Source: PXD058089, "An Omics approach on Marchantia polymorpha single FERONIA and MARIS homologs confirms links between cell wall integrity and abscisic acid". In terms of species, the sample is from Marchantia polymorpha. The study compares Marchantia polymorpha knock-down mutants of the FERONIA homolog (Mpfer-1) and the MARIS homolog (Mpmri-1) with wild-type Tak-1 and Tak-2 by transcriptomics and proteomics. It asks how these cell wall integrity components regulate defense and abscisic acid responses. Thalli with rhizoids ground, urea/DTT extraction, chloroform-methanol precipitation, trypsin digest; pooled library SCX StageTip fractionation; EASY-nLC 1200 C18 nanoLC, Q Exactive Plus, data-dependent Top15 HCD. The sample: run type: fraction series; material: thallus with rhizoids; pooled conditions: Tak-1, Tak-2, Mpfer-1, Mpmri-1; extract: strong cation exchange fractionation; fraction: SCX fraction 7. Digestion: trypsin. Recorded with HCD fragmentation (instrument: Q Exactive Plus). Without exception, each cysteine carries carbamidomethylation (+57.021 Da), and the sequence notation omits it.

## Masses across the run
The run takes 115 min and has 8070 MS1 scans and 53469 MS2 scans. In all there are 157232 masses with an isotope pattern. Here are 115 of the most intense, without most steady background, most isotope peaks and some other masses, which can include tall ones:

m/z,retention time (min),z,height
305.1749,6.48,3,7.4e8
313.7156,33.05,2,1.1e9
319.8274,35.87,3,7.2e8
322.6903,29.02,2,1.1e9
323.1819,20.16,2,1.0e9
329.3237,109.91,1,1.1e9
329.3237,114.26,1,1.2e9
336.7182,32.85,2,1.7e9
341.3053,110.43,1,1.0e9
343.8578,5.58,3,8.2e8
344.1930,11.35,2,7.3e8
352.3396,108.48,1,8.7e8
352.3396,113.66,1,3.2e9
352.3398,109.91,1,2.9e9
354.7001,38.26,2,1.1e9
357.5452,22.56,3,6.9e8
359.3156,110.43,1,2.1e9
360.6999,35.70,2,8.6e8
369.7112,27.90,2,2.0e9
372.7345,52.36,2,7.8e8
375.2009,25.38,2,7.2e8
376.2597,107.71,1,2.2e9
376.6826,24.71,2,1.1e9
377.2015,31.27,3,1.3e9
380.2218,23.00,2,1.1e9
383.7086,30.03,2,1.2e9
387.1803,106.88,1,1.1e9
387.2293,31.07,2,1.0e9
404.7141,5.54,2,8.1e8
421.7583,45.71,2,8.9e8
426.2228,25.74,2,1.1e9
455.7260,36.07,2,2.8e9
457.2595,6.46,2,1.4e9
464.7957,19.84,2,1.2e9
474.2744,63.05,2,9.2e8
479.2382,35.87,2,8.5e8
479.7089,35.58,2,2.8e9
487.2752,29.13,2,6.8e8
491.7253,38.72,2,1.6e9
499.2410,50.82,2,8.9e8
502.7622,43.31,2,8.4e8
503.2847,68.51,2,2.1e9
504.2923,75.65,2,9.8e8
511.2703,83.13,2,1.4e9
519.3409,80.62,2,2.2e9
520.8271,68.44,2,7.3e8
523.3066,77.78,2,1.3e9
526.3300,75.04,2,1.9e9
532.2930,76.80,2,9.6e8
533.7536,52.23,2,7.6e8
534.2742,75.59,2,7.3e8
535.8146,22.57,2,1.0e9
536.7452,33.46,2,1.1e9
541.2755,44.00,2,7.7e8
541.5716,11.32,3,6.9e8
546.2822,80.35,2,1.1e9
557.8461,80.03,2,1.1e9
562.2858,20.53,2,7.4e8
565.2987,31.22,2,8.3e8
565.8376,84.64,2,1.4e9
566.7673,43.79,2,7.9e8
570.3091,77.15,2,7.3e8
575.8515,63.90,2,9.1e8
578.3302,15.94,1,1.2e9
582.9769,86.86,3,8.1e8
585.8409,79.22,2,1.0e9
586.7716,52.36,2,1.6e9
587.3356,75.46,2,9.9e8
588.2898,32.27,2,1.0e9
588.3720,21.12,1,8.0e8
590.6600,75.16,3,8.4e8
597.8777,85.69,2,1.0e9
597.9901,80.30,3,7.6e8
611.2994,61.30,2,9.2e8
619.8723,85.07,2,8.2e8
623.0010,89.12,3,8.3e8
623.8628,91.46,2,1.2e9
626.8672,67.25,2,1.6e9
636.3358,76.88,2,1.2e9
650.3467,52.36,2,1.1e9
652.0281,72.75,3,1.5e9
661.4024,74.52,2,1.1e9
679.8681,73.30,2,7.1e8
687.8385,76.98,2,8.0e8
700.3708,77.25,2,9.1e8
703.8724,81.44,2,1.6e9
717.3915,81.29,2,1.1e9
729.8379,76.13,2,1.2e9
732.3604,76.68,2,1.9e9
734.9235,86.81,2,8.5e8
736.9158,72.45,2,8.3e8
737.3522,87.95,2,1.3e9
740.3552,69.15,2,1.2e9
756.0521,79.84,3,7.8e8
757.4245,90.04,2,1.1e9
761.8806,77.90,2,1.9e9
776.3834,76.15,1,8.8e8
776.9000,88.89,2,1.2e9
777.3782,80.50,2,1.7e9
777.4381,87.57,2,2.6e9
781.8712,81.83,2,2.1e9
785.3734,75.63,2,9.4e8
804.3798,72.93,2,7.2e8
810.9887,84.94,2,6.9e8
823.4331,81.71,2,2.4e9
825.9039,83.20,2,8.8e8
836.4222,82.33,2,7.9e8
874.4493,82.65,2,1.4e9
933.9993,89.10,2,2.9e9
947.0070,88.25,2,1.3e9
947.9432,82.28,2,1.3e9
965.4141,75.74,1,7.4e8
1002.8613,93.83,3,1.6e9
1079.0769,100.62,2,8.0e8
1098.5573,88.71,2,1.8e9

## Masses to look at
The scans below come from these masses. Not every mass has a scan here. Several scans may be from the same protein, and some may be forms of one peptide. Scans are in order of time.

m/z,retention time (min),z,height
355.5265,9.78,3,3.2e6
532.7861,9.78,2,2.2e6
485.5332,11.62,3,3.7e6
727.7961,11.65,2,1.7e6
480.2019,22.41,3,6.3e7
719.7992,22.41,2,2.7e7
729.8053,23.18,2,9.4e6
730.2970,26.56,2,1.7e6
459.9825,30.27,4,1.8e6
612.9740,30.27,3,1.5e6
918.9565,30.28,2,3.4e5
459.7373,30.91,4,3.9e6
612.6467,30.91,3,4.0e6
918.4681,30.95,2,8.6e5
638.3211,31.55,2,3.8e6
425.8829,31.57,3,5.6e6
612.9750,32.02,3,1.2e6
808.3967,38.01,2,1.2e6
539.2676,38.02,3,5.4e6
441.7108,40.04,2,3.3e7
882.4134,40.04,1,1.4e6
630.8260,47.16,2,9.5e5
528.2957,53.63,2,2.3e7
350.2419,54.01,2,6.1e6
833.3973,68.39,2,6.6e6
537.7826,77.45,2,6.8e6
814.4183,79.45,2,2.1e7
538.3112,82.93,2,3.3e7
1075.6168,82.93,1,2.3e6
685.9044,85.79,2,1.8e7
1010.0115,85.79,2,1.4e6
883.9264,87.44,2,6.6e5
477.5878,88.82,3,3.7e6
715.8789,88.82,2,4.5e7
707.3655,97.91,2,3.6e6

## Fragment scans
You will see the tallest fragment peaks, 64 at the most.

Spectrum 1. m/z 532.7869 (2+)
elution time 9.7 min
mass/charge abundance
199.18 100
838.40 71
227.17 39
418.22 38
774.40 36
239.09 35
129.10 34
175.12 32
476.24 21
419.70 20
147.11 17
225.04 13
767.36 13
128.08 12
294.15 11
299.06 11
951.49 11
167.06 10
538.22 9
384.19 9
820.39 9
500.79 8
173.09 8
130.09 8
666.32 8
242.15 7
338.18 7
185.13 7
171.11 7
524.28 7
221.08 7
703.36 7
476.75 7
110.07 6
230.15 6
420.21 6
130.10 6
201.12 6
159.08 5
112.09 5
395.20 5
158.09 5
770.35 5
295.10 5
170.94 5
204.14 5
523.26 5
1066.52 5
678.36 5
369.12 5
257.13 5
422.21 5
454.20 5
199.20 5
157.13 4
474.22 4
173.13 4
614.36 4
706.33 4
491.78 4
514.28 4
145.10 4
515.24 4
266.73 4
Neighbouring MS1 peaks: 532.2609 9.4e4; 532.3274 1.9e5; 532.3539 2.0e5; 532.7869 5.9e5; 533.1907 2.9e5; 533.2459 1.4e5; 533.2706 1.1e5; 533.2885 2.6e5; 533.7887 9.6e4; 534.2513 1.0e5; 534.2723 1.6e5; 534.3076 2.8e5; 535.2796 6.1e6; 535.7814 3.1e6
Peak assignments: 147.11 = y1, 294.15 = y2, 538.22 = y4, 666.32 = y5, 767.36 = y6, 384.19 = y6^2, 838.40 = y7, 419.70 = y7^2, 951.49 = y8, 476.24 = y8^2, 227.17 = b2, 129.10 = y1-18, 130.09 = y1-17, 230.15 = y2-64, 474.22 = y4-64, 703.36 = y6-64, 774.40 = y7-64, 820.39 = y7-18, 199.18 = a2, 500.79 = p-64^2, 524.28 = p-17^2, 145.10 = int AT-28, 157.13 = int IA-28, 173.09 = int AT, 185.13 = int IA
Candidate: IIATKDEM[+15.9949]K, very high

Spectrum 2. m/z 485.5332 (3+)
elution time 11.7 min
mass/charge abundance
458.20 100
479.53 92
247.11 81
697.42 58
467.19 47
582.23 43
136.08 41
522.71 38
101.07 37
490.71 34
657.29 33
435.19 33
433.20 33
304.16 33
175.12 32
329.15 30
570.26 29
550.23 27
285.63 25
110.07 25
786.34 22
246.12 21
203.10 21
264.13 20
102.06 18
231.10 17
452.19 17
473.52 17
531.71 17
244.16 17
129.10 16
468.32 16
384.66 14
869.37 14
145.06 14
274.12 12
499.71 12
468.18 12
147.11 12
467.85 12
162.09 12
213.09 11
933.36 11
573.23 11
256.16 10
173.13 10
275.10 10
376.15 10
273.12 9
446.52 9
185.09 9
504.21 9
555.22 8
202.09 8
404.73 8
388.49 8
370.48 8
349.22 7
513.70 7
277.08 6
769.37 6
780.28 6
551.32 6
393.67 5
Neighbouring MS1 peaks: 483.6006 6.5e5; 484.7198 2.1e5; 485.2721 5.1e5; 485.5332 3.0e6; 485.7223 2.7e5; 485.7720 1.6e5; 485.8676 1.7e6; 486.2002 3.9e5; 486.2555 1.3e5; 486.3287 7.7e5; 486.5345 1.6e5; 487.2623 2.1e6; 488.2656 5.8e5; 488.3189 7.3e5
Peak assignments: 175.12 = y1, 304.16 = y2, 433.20 = y3, 570.26 = y4, 285.63 = y4^2, 657.29 = y5, 329.15 = y5^2, 786.34 = y6, 393.67 = y6^2, 933.36 = y7, 467.19 = y7^2, 531.71 = y8^2, 582.23 = y9^2, 388.49 = y9^3, 384.66 = y6-18^2, 869.37 = y7-64, 435.19 = y7-64^2, 499.71 = y8-64^2, 522.71 = y8-18^2, 550.23 = y9-64^2, 573.23 = y9-18^2, 274.12 = b2-18, 275.10 = b2-17, 376.15 = b3-17, 504.21 = b4-18, 780.28 = b6-18, 101.07 = a1, 264.13 = a2, 479.53 = p-18^3, 203.10 = int TE-28, 213.09 = int TE-18, 231.10 = int TE, 277.08 = int EM[+15.9949], 102.06 = imm E, 110.07 = imm H, 136.08 = imm Y
Candidate: QYTEM[+15.9949]ESHEER, very high

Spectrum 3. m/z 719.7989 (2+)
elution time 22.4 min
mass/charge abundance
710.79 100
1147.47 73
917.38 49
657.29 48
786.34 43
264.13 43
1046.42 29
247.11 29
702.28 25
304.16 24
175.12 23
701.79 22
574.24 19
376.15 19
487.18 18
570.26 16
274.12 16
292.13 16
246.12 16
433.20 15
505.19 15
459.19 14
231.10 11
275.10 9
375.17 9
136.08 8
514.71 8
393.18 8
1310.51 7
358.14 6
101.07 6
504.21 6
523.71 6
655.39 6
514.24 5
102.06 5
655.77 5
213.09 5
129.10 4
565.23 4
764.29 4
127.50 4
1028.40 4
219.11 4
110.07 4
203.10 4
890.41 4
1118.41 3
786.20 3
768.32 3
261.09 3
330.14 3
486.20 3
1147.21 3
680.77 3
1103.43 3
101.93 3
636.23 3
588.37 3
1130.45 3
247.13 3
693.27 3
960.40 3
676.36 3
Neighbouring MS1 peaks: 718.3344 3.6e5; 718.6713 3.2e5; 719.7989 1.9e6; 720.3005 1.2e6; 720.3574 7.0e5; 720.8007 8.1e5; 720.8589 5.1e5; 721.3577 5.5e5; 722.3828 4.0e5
Compared with scan 2, the neutral mass is about 15.99 Da lighter. The peaks in common include that scan's y1, y2, y3, y4, y5 and y6. Moved by the same mass, divided by the ion's charge: scan 2's y7 to 917.38, y7^2 to 459.19, y8^2 to 523.71, y9^2 to 574.24.
Peak assignments: 175.12 = y1, 304.16 = y2, 433.20 = y3, 570.26 = y4, 657.29 = y5, 786.34 = y6, 917.38 = y7, 459.19 = y7^2, 1046.42 = y8, 523.71 = y8^2, 1147.47 = y9, 574.24 = y9^2, 655.77 = y10^2, 292.13 = b2, 393.18 = b3, 768.32 = y6-18, 1028.40 = y8-18, 514.71 = y8-18^2, 565.23 = y9-18^2, 274.12 = b2-18, 275.10 = b2-17, 375.17 = b3-18, 376.15 = b3-17, 504.21 = b4-18, 505.19 = b4-17, 636.23 = b5-17, 764.29 = b6-18, 1118.41 = b9-17, 101.07 = a1, 264.13 = a2, 710.79 = p-18^2, 203.10 = int TE-28, 213.09 = int TE-18, 231.10 = int TE, 261.09 = int EM, 102.06 = imm E, 110.07 = imm H, 136.08 = imm Y
Candidate: QYTEMESHEER, very high

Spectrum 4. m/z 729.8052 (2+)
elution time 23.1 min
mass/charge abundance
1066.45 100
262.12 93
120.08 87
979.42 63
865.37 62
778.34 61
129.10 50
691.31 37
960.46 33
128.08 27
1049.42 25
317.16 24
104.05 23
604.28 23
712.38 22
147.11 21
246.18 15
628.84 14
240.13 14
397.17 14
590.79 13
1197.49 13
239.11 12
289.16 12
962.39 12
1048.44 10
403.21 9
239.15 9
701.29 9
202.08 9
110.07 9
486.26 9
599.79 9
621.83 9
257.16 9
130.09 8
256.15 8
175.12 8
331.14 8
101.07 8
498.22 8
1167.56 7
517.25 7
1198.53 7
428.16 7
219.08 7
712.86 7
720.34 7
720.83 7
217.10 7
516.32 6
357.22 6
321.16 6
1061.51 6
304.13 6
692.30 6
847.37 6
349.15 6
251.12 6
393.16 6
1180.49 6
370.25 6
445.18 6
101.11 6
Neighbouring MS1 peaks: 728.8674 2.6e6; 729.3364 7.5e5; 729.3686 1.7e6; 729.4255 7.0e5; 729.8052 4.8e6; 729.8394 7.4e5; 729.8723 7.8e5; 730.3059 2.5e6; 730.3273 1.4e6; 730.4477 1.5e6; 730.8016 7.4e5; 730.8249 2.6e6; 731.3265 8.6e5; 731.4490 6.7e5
Peak assignments: 175.12 = y1, 289.16 = y3, 403.21 = y4, 517.25 = y5, 604.28 = y6, 691.31 = y7, 778.34 = y8, 865.37 = y9, 979.42 = y10, 1066.45 = y11, 1197.49 = y12, 701.29 = y14^2, 262.12 = b3, 393.16 = b4, 847.37 = y9-18, 962.39 = y10-17, 1048.44 = y11-18, 1049.42 = y11-17, 202.08 = int SN, 219.08 = int MS, 104.05 = imm M, 120.08 = imm F
Candidate: GGFMSNSSSSNNGGR, very high

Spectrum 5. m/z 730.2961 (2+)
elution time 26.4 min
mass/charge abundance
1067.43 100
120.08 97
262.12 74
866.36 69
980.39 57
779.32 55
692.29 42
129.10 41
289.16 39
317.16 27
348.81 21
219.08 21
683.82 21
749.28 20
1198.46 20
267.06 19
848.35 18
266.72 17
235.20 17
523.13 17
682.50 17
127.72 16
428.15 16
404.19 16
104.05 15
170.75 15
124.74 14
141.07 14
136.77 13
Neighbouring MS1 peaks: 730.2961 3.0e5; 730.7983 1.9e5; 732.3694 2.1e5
Compared with scan 4, this peptide measures about 0.98 Da heavier. Recurring here: that scan's b3 and y3. Moved by the same mass: scan 4's y4 to 404.19, y7 to 692.29, y8 to 779.32, y9 to 866.36, y10 to 980.39.
Peak assignments: 289.16 = y3, 404.19 = y4, 692.29 = y7, 779.32 = y8, 866.36 = y9, 980.39 = y10, 1067.43 = y11, 1198.46 = y12, 262.12 = b3, 848.35 = y9-18, 219.08 = int MS, 104.05 = imm M, 120.08 = imm F
Candidate: GGFMSNSSSSNN[+0.9840]GGR, very high

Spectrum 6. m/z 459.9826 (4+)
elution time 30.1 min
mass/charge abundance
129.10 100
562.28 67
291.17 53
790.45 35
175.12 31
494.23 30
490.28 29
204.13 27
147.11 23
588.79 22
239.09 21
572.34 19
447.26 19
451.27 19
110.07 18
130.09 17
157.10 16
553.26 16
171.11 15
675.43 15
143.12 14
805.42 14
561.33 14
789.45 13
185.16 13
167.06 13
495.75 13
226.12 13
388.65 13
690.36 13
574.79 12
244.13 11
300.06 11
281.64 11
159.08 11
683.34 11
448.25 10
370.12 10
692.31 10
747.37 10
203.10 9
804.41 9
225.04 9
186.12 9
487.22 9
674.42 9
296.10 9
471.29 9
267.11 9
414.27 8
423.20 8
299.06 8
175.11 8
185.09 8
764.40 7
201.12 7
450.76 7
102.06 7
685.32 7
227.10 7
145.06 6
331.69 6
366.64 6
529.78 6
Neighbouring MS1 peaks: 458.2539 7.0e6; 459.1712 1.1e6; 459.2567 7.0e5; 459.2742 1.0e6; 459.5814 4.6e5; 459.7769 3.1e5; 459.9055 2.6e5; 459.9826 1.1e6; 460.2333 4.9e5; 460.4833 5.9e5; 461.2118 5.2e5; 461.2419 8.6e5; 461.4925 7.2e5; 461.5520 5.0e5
Peak assignments: 147.11 = y1, 204.13 = y2, 291.17 = y3, 447.26 = y5, 562.28 = y6, 281.64 = y6^2, 157.10 = b2, 423.20 = b4, 494.23 = b5, 690.36 = b7, 747.37 = b8, 495.75 = b10^2, 553.26 = b11^2, 588.79 = b12^2, 130.09 = y1-17, 186.12 = y2-18, 129.10 = a2, 143.12 = int AV-28, 145.06 = int SG, 171.11 = int AV, 244.13 = int KD, 267.11 = int EH, 102.06 = imm E, 110.07 = imm H
Candidate: GVEHAPVGKDDAVN[+0.9840]GVSGK, very high

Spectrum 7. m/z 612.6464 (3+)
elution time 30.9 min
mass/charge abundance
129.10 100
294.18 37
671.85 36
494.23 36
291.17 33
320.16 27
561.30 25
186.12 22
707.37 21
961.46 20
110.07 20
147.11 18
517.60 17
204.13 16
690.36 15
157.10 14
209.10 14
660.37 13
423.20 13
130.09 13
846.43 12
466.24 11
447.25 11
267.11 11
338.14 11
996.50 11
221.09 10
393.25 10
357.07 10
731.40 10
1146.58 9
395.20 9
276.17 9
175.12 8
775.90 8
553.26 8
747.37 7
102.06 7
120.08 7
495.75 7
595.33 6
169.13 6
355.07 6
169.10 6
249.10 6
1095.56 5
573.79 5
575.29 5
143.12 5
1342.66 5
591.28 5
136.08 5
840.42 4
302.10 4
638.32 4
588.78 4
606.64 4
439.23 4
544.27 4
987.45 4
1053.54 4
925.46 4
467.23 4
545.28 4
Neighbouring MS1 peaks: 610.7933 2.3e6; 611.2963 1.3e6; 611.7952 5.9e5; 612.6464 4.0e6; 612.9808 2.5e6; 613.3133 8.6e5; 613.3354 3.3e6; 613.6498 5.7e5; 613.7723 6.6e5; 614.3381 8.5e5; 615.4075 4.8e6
Relative to scan 6, the neutral mass is about 0.98 Da lighter. Recurring here: scan 6's b8, b10^2, b11^2, b12^2, y1, y2, y3 and y5. Moved by the same mass: that scan's y6 to 561.30.
Peak assignments: 147.11 = y1, 204.13 = y2, 291.17 = y3, 447.25 = y5, 561.30 = y6, 660.37 = y7, 731.40 = y8, 846.43 = y9, 961.46 = y10, 545.28 = y11^2, 1146.58 = y12, 573.79 = y12^2, 671.85 = y14^2, 707.37 = y15^2, 775.90 = y16^2, 517.60 = y16^3, 840.42 = y17^2, 157.10 = b2, 423.20 = b4, 494.23 = b5, 591.28 = b6, 690.36 = b7, 747.37 = b8, 495.75 = b10^2, 553.26 = b11^2, 588.78 = b12^2, 638.32 = b13^2, 130.09 = y1-17, 186.12 = y2-18, 544.27 = y6-17, 129.10 = a2, 395.20 = a4, 466.24 = a5, 606.64 = p-18^3, 169.10 = int AP, 209.10 = int HA, 249.10 = int EH-18, 267.11 = int EH, 302.10 = int DDA, 338.14 = int EHA, 102.06 = imm E, 110.07 = imm H
Candidate: GVEHAPVGKDDAVNGVSGK, very high

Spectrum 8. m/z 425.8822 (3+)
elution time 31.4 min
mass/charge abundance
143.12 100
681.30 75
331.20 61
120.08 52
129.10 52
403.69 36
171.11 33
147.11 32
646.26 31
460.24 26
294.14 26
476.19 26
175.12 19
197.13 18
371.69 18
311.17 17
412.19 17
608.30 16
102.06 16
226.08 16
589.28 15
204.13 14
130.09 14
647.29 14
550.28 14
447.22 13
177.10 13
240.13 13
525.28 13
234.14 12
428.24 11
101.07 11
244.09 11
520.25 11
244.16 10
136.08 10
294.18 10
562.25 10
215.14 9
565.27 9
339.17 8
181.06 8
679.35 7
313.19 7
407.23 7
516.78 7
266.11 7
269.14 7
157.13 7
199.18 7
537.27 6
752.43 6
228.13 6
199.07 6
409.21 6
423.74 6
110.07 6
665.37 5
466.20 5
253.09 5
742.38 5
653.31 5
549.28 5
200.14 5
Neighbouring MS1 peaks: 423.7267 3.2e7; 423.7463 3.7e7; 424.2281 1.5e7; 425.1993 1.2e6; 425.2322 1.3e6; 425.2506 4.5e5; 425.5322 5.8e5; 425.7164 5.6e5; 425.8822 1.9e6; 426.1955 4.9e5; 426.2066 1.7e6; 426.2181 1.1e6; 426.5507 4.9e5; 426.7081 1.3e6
Peak assignments: 147.11 = y1, 234.14 = y2, 331.20 = y3, 403.69 = y7^2, 460.24 = y8^2, 516.78 = y9^2, 244.09 = b2, 565.27 = b10^2, 129.10 = y1-18, 130.09 = y1-17, 313.19 = y3-18, 371.69 = y7-64^2, 428.24 = y8-64^2, 226.08 = b2-18, 339.17 = b3-18, 102.06 = a1, 476.19 = int GM[+15.9949]RD
Candidate: ENILGM[+15.9949]RDPSK, very high

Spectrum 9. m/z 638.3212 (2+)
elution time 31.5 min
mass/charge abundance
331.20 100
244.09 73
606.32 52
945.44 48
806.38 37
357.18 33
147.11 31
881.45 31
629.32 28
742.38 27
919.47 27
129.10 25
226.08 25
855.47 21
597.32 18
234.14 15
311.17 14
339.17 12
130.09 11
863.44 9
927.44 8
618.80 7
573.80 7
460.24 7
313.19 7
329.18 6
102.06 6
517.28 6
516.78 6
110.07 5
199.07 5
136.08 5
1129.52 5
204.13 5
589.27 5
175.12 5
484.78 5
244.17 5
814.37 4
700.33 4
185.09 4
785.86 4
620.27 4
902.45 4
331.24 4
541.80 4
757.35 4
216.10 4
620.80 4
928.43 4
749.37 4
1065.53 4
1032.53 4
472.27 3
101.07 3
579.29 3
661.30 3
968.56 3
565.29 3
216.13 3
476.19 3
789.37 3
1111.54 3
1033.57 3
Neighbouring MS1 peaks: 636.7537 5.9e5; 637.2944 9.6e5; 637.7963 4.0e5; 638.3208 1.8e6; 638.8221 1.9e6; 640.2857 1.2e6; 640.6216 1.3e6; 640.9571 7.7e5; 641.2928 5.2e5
The same neutral mass as scan 8, at another charge and at about the same time. The peaks in common include that scan's b2, y1, y2, y3, y8^2 and y9^2.
Peak assignments: 147.11 = y1, 234.14 = y2, 331.20 = y3, 749.37 = y6, 806.38 = y7, 919.47 = y8, 460.24 = y8^2, 516.78 = y9^2, 573.80 = y10^2, 244.09 = b2, 357.18 = b3, 945.44 = b8, 1129.52 = b10, 129.10 = y1-18, 130.09 = y1-17, 216.13 = y2-18, 313.19 = y3-18, 742.38 = y7-64, 855.47 = y8-64, 902.45 = y8-17, 484.78 = y9-64^2, 541.80 = y10-64^2, 226.08 = b2-18, 339.17 = b3-18, 881.45 = b8-64, 927.44 = b8-18, 1065.53 = b10-64, 102.06 = a1, 216.10 = a2, 329.18 = a3, 606.32 = p-64^2, 629.32 = p-18^2, 185.09 = int PS, 476.19 = int GM[+15.9949]RD, 517.28 = y9^2 isotope
Candidate: ENILGM[+15.9949]RDPSK, very high

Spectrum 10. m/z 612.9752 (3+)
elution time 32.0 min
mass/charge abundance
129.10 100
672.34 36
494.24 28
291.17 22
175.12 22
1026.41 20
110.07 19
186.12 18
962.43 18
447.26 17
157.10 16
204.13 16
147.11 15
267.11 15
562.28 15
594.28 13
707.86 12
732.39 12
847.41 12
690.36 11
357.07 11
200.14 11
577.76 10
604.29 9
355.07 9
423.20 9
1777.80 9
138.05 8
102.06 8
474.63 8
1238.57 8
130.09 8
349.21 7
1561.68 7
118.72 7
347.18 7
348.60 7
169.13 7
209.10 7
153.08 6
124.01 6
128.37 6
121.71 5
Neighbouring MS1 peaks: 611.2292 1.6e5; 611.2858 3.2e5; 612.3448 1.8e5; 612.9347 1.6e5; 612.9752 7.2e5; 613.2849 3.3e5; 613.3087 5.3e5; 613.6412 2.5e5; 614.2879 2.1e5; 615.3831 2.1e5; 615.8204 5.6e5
The same neutral mass as scan 6, in a different charge state, but 2 min later. The peaks in common include that scan's b4, b5, b7, y1, y2, y3, y5 and y6.
Peak assignments: 147.11 = y1, 204.13 = y2, 291.17 = y3, 447.26 = y5, 562.28 = y6, 732.39 = y8, 847.41 = y9, 962.43 = y10, 672.34 = y14^2, 707.86 = y15^2, 157.10 = b2, 423.20 = b4, 494.24 = b5, 690.36 = b7, 130.09 = y1-17, 186.12 = y2-18, 129.10 = a2, 209.10 = int HA, 267.11 = int EH, 102.06 = imm E, 110.07 = imm H
Candidate: GVEHAPVGKDDAVN[+0.9840]GVSGK, very high

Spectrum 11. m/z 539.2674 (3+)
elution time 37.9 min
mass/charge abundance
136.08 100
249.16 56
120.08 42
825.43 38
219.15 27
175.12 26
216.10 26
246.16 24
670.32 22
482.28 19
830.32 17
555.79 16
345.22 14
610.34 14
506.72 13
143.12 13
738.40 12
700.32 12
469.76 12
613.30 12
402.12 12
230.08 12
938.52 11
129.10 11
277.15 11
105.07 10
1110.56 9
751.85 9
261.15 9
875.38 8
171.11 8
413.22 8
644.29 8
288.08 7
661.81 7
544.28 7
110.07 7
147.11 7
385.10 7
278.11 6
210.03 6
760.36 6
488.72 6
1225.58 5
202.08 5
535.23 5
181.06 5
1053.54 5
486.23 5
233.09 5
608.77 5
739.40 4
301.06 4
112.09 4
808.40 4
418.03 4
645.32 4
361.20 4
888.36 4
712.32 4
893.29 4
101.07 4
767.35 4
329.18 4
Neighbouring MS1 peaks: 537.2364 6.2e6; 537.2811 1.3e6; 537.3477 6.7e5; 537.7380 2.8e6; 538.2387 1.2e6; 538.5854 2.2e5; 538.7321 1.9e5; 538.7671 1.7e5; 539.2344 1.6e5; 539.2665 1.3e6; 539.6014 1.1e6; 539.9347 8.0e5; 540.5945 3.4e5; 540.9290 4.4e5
Peak assignments: 175.12 = y1, 246.16 = y2, 345.22 = y3, 482.28 = y4, 610.34 = y5, 738.40 = y6, 825.43 = y7, 413.22 = y7^2, 938.52 = y8, 469.76 = y8^2, 1053.54 = y9, 1110.56 = y10, 555.79 = y10^2, 1225.58 = y11, 613.30 = y11^2, 670.32 = y12^2, 751.85 = y13^2, 277.15 = b2, 808.40 = y7-17, 661.81 = y12-17^2, 249.16 = a2, 143.12 = int VA-28, 171.11 = int VA, 202.08 = int ND-28, 230.08 = int ND, 278.11 = int YN, 288.08 = int DGD, 402.12 = int NDGD, 101.07 = imm Q, 110.07 = imm H, 112.09 = imm R-17, 136.08 = imm Y
Candidate: IYNDGDLSQQHVAR, very high
Looks chimeric with: SQIAFGHDDTPNSAR (3+, m/z 539.25): 216.10 = b2, 329.18 = b3, 544.28 = y5, 760.36 = y7, 875.38 = y8

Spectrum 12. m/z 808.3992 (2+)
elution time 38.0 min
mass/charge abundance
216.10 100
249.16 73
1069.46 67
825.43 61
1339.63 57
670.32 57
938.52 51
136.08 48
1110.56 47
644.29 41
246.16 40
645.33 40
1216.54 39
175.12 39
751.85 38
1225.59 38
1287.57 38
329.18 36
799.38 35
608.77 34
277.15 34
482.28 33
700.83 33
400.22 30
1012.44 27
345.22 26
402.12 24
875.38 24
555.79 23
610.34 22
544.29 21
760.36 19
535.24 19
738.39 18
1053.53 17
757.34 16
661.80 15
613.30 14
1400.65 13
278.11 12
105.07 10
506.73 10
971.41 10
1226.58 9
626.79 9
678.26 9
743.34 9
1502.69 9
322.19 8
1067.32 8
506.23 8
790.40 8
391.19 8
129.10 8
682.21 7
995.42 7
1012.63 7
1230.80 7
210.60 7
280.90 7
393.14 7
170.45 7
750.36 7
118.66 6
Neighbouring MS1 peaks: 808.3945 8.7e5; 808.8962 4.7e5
Same neutral mass as scan 11, in a different charge state and at about the same time. The peaks in common include scan 11's y8, y9, y10, y10^2, y11, y11^2, y12^2 and y13^2.
Peak assignments: 175.12 = y1, 246.16 = y2, 345.22 = y3, 482.28 = y4, 610.34 = y5, 738.39 = y6, 825.43 = y7, 938.52 = y8, 1053.53 = y9, 1110.56 = y10, 555.79 = y10^2, 1225.59 = y11, 613.30 = y11^2, 1339.63 = y12, 670.32 = y12^2, 1502.69 = y13, 751.85 = y13^2, 277.15 = b2, 391.19 = b3, 506.23 = b4, 661.80 = y12-17^2, 743.34 = y13-17^2, 249.16 = a2, 799.38 = p-18^2, 216.10 = int SQ, 278.11 = int YN, 329.18 = int LSQ, 402.12 = int NDGD, 136.08 = imm Y
Candidate: IYNDGDLSQQHVAR, high

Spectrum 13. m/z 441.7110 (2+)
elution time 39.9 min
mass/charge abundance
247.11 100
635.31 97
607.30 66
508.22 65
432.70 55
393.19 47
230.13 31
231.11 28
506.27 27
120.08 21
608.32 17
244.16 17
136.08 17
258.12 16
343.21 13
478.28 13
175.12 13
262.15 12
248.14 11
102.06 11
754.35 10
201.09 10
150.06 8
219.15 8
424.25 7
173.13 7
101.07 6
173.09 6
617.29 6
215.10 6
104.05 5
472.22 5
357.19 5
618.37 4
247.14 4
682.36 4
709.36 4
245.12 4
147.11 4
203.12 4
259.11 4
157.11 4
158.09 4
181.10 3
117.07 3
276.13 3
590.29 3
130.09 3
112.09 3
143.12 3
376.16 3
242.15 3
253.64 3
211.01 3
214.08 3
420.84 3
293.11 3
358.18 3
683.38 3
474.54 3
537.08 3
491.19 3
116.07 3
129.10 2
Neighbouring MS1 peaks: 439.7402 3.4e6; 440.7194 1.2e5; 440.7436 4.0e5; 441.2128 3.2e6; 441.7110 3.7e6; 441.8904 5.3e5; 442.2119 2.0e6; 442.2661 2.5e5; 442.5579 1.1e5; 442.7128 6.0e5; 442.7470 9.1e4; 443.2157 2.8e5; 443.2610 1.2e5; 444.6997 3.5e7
Peak assignments: 175.12 = y1, 262.15 = y2, 393.19 = y3, 508.22 = y4, 754.35 = y6, 276.13 = b2, 157.11 = y1-18, 158.09 = y1-17, 245.12 = y2-17, 491.19 = y4-17, 258.12 = b2-18, 259.11 = b2-17, 357.19 = b3-18, 358.18 = b3-17, 472.22 = b4-18, 101.07 = a1, 248.14 = a2, 432.70 = p-18^2, 215.10 = int VD, 104.05 = imm M, 112.09 = imm R-17, 120.08 = imm F
Candidate: QFVDMSR, very high

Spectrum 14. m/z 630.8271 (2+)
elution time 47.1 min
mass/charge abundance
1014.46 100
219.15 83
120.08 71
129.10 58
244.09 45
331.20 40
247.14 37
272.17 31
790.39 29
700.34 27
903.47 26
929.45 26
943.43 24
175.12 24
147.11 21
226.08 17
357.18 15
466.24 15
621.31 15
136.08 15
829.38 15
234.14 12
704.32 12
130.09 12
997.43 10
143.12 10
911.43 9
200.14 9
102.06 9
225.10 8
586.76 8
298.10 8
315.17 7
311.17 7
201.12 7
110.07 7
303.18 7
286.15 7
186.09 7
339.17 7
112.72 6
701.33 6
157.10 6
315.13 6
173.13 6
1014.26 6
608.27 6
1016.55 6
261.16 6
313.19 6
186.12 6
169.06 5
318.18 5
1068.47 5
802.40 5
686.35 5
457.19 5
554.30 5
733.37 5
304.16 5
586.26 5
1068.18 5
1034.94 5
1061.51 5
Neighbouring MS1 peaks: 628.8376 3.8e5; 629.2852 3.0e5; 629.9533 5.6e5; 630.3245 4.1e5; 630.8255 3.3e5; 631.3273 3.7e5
Peak assignments: 147.11 = y1, 234.14 = y2, 331.20 = y3, 733.37 = y6, 790.39 = y7, 903.47 = y8, 1016.55 = y9, 244.09 = b2, 357.18 = b3, 929.45 = b8, 129.10 = y1-18, 130.09 = y1-17, 313.19 = y3-18, 226.08 = b2-18, 339.17 = b3-18, 911.43 = b8-18, 102.06 = a1, 621.31 = p-18^2
Candidate: ENILGMRDPSK picked at isotope +1, very high

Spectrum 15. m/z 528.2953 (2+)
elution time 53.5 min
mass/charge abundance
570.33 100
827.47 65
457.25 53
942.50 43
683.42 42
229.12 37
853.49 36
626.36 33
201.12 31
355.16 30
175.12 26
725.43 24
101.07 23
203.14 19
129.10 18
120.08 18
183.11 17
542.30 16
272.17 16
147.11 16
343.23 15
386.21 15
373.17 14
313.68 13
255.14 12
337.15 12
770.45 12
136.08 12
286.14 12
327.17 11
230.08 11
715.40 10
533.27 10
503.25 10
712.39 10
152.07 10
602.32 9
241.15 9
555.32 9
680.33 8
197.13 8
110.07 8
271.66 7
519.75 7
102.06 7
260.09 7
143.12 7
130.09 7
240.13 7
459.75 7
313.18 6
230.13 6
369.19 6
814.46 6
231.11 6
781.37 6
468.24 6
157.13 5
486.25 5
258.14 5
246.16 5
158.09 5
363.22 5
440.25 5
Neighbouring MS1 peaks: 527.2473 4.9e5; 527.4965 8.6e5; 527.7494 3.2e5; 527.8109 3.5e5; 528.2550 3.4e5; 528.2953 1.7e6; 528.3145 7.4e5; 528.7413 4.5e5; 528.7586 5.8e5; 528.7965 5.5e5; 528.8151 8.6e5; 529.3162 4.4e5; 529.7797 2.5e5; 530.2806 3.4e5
Peak assignments: 175.12 = y1, 272.17 = y2, 386.21 = y3, 457.25 = y4, 570.33 = y5, 683.42 = y6, 770.45 = y7, 827.47 = y8, 942.50 = y9, 229.12 = b2, 286.14 = b3, 373.17 = b4, 486.25 = b5, 158.09 = y1-17, 255.14 = y2-17, 369.19 = y3-17, 355.16 = b4-18, 468.24 = b5-18, 201.12 = a2, 258.14 = a3, 260.09 = int DGS
Candidate: LDGSILANPR, very high

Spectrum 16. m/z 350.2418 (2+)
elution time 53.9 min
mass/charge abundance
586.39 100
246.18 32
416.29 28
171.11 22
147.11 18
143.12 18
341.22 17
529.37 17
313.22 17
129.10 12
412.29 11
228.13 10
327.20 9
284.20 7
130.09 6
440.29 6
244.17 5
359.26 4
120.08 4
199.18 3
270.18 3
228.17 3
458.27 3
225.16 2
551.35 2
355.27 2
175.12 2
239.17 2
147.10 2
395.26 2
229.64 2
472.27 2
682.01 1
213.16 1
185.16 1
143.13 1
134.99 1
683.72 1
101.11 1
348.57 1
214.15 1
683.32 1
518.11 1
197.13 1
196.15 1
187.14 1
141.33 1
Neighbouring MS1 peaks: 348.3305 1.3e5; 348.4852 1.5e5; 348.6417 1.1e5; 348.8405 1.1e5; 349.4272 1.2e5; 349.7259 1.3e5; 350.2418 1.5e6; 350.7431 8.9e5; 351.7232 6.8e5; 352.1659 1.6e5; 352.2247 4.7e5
Peak assignments: 147.11 = y1, 246.18 = y2, 359.26 = y3, 416.29 = y4, 529.37 = y5, 586.39 = y6, 171.11 = b2, 284.20 = b3, 341.22 = b4, 129.10 = y1-18, 130.09 = y1-17, 228.17 = y2-18, 143.12 = a2, 313.22 = a4, 185.16 = int IV-28, 213.16 = int IV, 228.13 = int GIG, 270.18 = int GIV, 101.11 = imm K
Candidate: IGIGIVK, high

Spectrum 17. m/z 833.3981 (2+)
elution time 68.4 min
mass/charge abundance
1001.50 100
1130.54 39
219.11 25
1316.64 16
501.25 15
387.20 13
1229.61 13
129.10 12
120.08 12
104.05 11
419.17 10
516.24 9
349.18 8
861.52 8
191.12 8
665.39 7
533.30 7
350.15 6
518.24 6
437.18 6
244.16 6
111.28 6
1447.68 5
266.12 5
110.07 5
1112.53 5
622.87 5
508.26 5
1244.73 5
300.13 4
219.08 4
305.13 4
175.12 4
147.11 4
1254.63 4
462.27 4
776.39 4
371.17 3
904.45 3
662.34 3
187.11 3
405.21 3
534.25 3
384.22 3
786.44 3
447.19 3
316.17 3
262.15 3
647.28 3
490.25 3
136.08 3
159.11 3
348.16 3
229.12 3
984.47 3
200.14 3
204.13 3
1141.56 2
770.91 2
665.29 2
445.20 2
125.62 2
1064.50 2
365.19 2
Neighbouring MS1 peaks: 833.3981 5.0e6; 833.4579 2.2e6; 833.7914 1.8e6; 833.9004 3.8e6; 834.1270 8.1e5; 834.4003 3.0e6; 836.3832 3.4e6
Peak assignments: 175.12 = y1, 262.15 = y2, 349.18 = y3, 462.27 = y4, 533.30 = y5, 662.34 = y6, 776.39 = y7, 904.45 = y8, 1001.50 = y9, 501.25 = y9^2, 1130.54 = y10, 1229.61 = y11, 1316.64 = y12, 1447.68 = y13, 219.11 = b2, 350.15 = b3, 437.18 = b4, 665.29 = b6, 984.47 = y9-17, 1112.53 = y10-18, 419.17 = b4-18, 518.24 = b5-18, 647.28 = b6-18, 191.12 = a2, 159.11 = int SV-28, 187.11 = int SV, 219.08 = int MS, 229.12 = int VE, 447.19 = int MSVE, 104.05 = imm M, 120.08 = imm F
Candidate: FAMSVEPQNEALSSR, very high
Looks chimeric with: KQIQDDLDQGLPSAKPVPPVGAPK (3+, m/z 833.46): 147.11 = y1, 244.16 = y2, 665.39 = y7, 861.52 = y9, 1244.73 = y13, 1254.63 = b11

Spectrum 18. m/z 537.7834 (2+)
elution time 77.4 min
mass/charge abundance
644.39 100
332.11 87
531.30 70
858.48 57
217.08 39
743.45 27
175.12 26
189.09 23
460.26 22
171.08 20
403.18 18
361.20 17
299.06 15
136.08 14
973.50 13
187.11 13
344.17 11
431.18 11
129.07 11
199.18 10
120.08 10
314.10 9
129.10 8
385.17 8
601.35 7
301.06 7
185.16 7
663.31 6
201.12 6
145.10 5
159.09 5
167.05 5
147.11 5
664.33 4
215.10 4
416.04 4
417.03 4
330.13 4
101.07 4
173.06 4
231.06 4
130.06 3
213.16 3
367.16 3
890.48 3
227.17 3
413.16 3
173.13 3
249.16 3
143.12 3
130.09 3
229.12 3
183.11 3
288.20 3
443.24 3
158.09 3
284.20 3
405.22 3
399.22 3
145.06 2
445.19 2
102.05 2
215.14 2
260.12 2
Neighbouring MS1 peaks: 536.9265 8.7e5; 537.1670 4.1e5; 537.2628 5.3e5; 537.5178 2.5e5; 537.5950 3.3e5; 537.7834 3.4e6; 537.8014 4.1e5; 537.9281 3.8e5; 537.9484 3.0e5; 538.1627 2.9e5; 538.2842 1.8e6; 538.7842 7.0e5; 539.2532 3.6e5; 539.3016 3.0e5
Peak assignments: 175.12 = y1, 361.20 = y2, 460.26 = y3, 531.30 = y4, 644.39 = y5, 743.45 = y6, 858.48 = y7, 973.50 = y8, 217.08 = b2, 332.11 = b3, 431.18 = b4, 158.09 = y1-17, 344.17 = y2-17, 443.24 = y3-17, 314.10 = b3-18, 413.16 = b4-18, 189.09 = a2, 403.18 = a4, 185.16 = int VL-28, 187.11 = int DV-28, 213.16 = int VL, 215.10 = int DV, 231.06 = int DD, 284.20 = int VLA, 330.13 = int DDV, 399.22 = int DVLA, 159.09 = imm W
Candidate: TDDVLAVWR, very high

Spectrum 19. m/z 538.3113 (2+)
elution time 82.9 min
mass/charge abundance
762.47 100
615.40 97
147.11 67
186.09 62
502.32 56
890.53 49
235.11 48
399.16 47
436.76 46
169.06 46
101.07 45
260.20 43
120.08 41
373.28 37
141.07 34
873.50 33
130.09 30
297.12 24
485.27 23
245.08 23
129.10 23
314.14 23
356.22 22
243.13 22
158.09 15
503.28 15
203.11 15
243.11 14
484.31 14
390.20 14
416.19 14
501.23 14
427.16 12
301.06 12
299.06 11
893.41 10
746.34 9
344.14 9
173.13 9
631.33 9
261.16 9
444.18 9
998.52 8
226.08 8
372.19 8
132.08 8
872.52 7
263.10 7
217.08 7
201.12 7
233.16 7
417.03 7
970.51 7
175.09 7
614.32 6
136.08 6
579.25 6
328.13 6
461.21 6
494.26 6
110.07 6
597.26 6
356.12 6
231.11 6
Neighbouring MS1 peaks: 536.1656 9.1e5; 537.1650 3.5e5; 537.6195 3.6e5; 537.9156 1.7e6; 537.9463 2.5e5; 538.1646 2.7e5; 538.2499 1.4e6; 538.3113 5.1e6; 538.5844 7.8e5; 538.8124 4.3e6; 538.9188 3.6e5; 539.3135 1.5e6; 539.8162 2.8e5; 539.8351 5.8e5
Peak assignments: 147.11 = y1, 260.20 = y2, 373.28 = y3, 502.32 = y4, 615.40 = y5, 762.47 = y6, 890.53 = y7, 186.09 = b2, 314.14 = b3, 461.21 = b4, 129.10 = y1-18, 130.09 = y1-17, 484.31 = y4-18, 872.52 = y7-18, 873.50 = y7-17, 436.76 = y7-18^2, 169.06 = b2-17, 297.12 = b3-17, 444.18 = b4-17, 158.09 = a2, 233.16 = int FL-28, 243.11 = int NQ, 243.13 = int LE, 261.16 = int FL, 356.22 = int LEL, 101.07 = imm Q, 120.08 = imm F
Candidate: ANQFLELLK, very high

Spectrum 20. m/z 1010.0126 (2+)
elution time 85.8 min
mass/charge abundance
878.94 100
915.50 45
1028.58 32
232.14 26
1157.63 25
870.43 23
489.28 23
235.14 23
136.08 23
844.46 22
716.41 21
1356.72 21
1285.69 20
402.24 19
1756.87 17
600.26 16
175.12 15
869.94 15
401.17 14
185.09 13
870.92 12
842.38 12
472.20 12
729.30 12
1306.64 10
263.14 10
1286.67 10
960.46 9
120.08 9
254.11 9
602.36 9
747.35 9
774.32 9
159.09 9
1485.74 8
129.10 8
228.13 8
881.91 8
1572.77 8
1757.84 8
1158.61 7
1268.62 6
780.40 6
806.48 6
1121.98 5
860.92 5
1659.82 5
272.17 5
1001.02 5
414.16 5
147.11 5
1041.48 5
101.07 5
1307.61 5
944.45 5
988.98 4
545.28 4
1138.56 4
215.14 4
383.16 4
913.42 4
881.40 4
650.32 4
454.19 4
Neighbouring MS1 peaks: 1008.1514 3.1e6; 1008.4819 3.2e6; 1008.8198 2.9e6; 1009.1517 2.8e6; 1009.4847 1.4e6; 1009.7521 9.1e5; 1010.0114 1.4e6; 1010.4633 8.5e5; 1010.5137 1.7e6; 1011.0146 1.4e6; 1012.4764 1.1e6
Peak assignments: 175.12 = y1, 232.14 = y2, 402.24 = y4, 489.28 = y5, 602.36 = y6, 716.41 = y7, 844.46 = y8, 915.50 = y9, 1028.58 = y10, 1157.63 = y11, 1285.69 = y12, 1356.72 = y13, 1485.74 = y14, 1659.82 = y16, 1756.87 = y17, 878.94 = y17^2, 960.46 = y18^2, 263.14 = b2, 869.94 = y17-18^2, 870.43 = y17-17^2, 235.14 = a2, 185.09 = int PS, 228.13 = int NL, 401.17 = int PSSE, 472.20 = int PSSEA, 600.26 = int PSSEAQ, 101.07 = imm Q, 136.08 = imm Y
Candidate: VYPSSEAQELAQNLSGLGR, very high

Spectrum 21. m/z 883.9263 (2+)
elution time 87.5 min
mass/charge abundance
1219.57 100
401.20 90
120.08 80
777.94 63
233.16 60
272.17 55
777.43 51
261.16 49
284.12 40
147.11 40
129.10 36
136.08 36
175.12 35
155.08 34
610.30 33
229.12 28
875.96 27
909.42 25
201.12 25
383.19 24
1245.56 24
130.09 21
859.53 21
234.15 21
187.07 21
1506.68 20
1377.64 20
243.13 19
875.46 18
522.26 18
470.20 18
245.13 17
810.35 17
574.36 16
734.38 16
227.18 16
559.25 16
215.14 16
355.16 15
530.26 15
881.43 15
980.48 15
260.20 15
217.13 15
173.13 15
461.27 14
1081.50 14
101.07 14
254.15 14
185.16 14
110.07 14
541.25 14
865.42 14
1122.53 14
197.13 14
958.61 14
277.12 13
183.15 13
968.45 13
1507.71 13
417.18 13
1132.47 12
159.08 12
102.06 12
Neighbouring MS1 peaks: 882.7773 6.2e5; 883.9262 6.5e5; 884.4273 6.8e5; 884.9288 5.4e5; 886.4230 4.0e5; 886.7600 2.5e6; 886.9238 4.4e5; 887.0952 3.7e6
Peak assignments: 147.11 = y1, 234.15 = y2, 734.38 = y6, 865.42 = y7, 1122.53 = y9, 1219.57 = y10, 610.30 = y10^2, 1377.64 = y12, 1506.68 = y13, 261.16 = b2, 129.10 = y1-18, 130.09 = y1-17, 530.26 = b5-18, 233.16 = a2, 355.16 = int PEQ, 101.07 = imm Q, 102.06 = imm E, 120.08 = imm F
Candidate: LFEGTPEQMWNSLSK, very high

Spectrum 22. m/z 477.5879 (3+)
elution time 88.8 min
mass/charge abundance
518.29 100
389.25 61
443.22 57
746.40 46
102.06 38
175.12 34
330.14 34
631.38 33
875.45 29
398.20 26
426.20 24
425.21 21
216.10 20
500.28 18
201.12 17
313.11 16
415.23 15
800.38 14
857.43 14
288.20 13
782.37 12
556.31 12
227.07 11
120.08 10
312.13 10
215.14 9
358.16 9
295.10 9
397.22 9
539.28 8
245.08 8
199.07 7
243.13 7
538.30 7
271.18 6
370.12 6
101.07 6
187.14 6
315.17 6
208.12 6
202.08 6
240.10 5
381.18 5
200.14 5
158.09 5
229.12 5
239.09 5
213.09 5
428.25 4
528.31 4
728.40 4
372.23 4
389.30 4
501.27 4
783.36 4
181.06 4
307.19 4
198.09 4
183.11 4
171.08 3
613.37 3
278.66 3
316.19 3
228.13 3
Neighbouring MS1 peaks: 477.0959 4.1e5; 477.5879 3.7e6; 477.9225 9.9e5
Peak assignments: 175.12 = y1, 288.20 = y2, 389.25 = y3, 518.29 = y4, 631.38 = y5, 316.19 = y5^2, 746.40 = y6, 875.45 = y7, 216.10 = b2, 330.14 = b3, 443.22 = b4, 556.31 = b5, 800.38 = b7, 158.09 = y1-17, 271.18 = y2-17, 372.23 = y3-17, 500.28 = y4-18, 501.27 = y4-17, 613.37 = y5-18, 307.19 = y5-18^2, 728.40 = y6-18, 857.43 = y7-18, 198.09 = b2-18, 199.07 = b2-17, 312.13 = b3-18, 313.11 = b3-17, 425.21 = b4-18, 426.20 = b4-17, 538.30 = b5-18, 539.28 = b5-17, 782.37 = b7-18, 783.36 = b7-17, 101.07 = a1, 415.23 = a4, 528.31 = a5, 187.14 = int TL-28, 200.14 = int NI-28, 201.12 = int DL-28, 202.08 = int SN, 215.14 = int TL, 227.07 = int ED-18, 228.13 = int NI, 229.12 = int DL, 243.13 = int LE, 245.08 = int ED, 315.17 = int SNI, 358.16 = int LED, 428.25 = int SNIL, 102.06 = imm E
Candidate: QSNILEDLETLR, very high

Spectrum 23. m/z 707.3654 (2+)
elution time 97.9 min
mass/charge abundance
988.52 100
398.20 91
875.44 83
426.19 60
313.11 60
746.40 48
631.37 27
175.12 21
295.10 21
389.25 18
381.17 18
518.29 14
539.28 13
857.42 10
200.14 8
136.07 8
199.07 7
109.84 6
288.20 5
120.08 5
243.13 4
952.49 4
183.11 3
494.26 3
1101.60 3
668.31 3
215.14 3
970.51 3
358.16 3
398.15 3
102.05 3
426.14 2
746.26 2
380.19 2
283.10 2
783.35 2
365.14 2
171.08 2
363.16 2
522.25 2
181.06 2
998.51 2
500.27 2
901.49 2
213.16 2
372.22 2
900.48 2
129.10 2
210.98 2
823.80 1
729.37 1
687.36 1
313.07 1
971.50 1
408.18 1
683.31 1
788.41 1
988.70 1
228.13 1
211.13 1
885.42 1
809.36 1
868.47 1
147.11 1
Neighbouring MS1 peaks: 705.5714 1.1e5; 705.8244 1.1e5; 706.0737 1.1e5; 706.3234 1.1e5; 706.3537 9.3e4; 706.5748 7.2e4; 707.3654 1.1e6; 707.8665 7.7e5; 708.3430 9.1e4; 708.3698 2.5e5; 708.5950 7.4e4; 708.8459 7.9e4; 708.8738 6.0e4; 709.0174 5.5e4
Relative to scan 22, this peptide measures about 17.03 Da lighter. Recurring here: that scan's y1, y2, y3, y4, y5, y6 and y7. Moved by the same mass: scan 22's b2 to 199.07, b3 to 313.11, b4 to 426.19, b5 to 539.28, b7 to 783.35.
Peak assignments: 175.12 = y1, 288.20 = y2, 389.25 = y3, 518.29 = y4, 631.37 = y5, 746.40 = y6, 875.44 = y7, 988.52 = y8, 1101.60 = y9, 199.07 = b2, 313.11 = b3, 426.19 = b4, 539.28 = b5, 668.31 = b6, 783.35 = b7, 372.22 = y3-17, 500.27 = y4-18, 729.37 = y6-17, 857.42 = y7-18, 970.51 = y8-18, 971.50 = y8-17, 181.06 = b2-18, 295.10 = b3-18, 408.18 = b4-18, 522.25 = b5-17, 171.08 = a2, 398.20 = a4, 200.14 = int NI-28, 215.14 = int TL, 228.13 = int NI, 243.13 = int LE, 358.16 = int LED, 102.05 = imm E
Candidate: [-17.0265]-QSNILEDLETLR, very high

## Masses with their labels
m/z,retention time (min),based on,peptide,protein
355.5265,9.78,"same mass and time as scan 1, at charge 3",IIATKDEM[+15.9949]K,Coatomer subunit delta (A0A176VDM9)
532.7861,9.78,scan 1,IIATKDEM[+15.9949]K,Coatomer subunit delta (A0A176VDM9)
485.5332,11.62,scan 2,QYTEM[+15.9949]ESHEER,Coatomer subunit delta (A0A176VDM9)
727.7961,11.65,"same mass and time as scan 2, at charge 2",QYTEM[+15.9949]ESHEER,Coatomer subunit delta (A0A176VDM9)
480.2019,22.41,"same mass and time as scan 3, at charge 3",QYTEMESHEER,Coatomer subunit delta (A0A176VDM9)
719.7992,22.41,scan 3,QYTEMESHEER,Coatomer subunit delta (A0A176VDM9)
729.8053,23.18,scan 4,GGFMSNSSSSNNGGR,Coatomer subunit delta (A0A176VDM9)
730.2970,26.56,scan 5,GGFMSNSSSSNN[+0.9840]GGR,Coatomer subunit delta (A0A176VDM9)
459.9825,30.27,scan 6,GVEHAPVGKDDAVN[+0.9840]GVSGK,GCP2
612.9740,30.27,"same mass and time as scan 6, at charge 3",GVEHAPVGKDDAVN[+0.9840]GVSGK,GCP2
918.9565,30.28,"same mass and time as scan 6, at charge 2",GVEHAPVGKDDAVN[+0.9840]GVSGK,GCP2
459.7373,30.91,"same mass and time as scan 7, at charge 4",GVEHAPVGKDDAVNGVSGK,GCP2
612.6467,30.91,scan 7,GVEHAPVGKDDAVNGVSGK,GCP2
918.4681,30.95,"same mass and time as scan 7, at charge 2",GVEHAPVGKDDAVNGVSGK,GCP2
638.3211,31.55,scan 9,ENILGM[+15.9949]RDPSK,Coatomer subunit delta (A0A176VDM9)
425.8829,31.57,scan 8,ENILGM[+15.9949]RDPSK,Coatomer subunit delta (A0A176VDM9)
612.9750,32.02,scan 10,GVEHAPVGKDDAVN[+0.9840]GVSGK,GCP2
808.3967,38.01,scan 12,IYNDGDLSQQHVAR,Nucleolar complex-associated protein 3 N-terminal domain-containing protein (A0A176W5M6)
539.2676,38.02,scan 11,IYNDGDLSQQHVAR,Nucleolar complex-associated protein 3 N-terminal domain-containing protein (A0A176W5M6)
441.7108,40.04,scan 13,QFVDMSR,Coatomer subunit delta (A0A176VDM9)
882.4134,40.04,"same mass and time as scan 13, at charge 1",QFVDMSR,Coatomer subunit delta (A0A176VDM9)
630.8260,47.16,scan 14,ENILGMRDPSK picked at isotope +1,Coatomer subunit delta (A0A176VDM9)
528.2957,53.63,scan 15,LDGSILANPR,GCP2
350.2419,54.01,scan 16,IGIGIVK,GCP2
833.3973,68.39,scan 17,FAMSVEPQNEALSSR,hydroxyacylglutathione hydrolase (A0A2R6W0E7)
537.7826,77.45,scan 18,TDDVLAVWR,GCP2
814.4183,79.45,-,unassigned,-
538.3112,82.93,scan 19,ANQFLELLK,Coatomer subunit delta (A0A176VDM9)
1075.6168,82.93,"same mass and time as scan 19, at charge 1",ANQFLELLK,Coatomer subunit delta (A0A176VDM9)
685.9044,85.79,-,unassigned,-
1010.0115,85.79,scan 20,VYPSSEAQELAQNLSGLGR,Nucleolar complex-associated protein 3 N-terminal domain-containing protein (A0A176W5M6)
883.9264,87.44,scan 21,LFEGTPEQMWNSLSK,hydroxyacylglutathione hydrolase (A0A2R6W0E7)
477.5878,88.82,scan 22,QSNILEDLETLR,Coatomer subunit delta (A0A176VDM9)
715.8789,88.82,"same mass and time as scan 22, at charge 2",QSNILEDLETLR,Coatomer subunit delta (A0A176VDM9)
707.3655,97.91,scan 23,[-17.0265]-QSNILEDLETLR,Coatomer subunit delta (A0A176VDM9)

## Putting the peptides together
- Scans 1, 2, 3, 4, 5, 8, 9, 13, 14, 19, 22 and 23: 7 peptides of Coatomer subunit delta (AXG93_3810s1120, A0A176VDM9). These scans cover residues 146-152, 199-210, 258-268, 278-286, 308-322, 379-387 and 483-493 of its 665 residues.
- Scans 6, 7, 10, 15, 16 and 18: 4 peptides of Glycoprotease 2 (GCP2, A0A176WL81). These scans cover residues 13-29 and 326-353 of its 370 residues.
- Scans 11, 12 and 20: 2 peptides of Nucleolar complex-associated protein 3 N-terminal domain-containing protein (AXG93_2490s1290, A0A176W5M6). These scans cover residues 1033-1065 of its 1140 residues.
- Scans 17 and 21: 2 peptides of hydroxyacylglutathione hydrolase (MARPO_0204s0005, A0A2R6W0E7). These scans cover residues 222-236 and 259-273 of its 380 residues.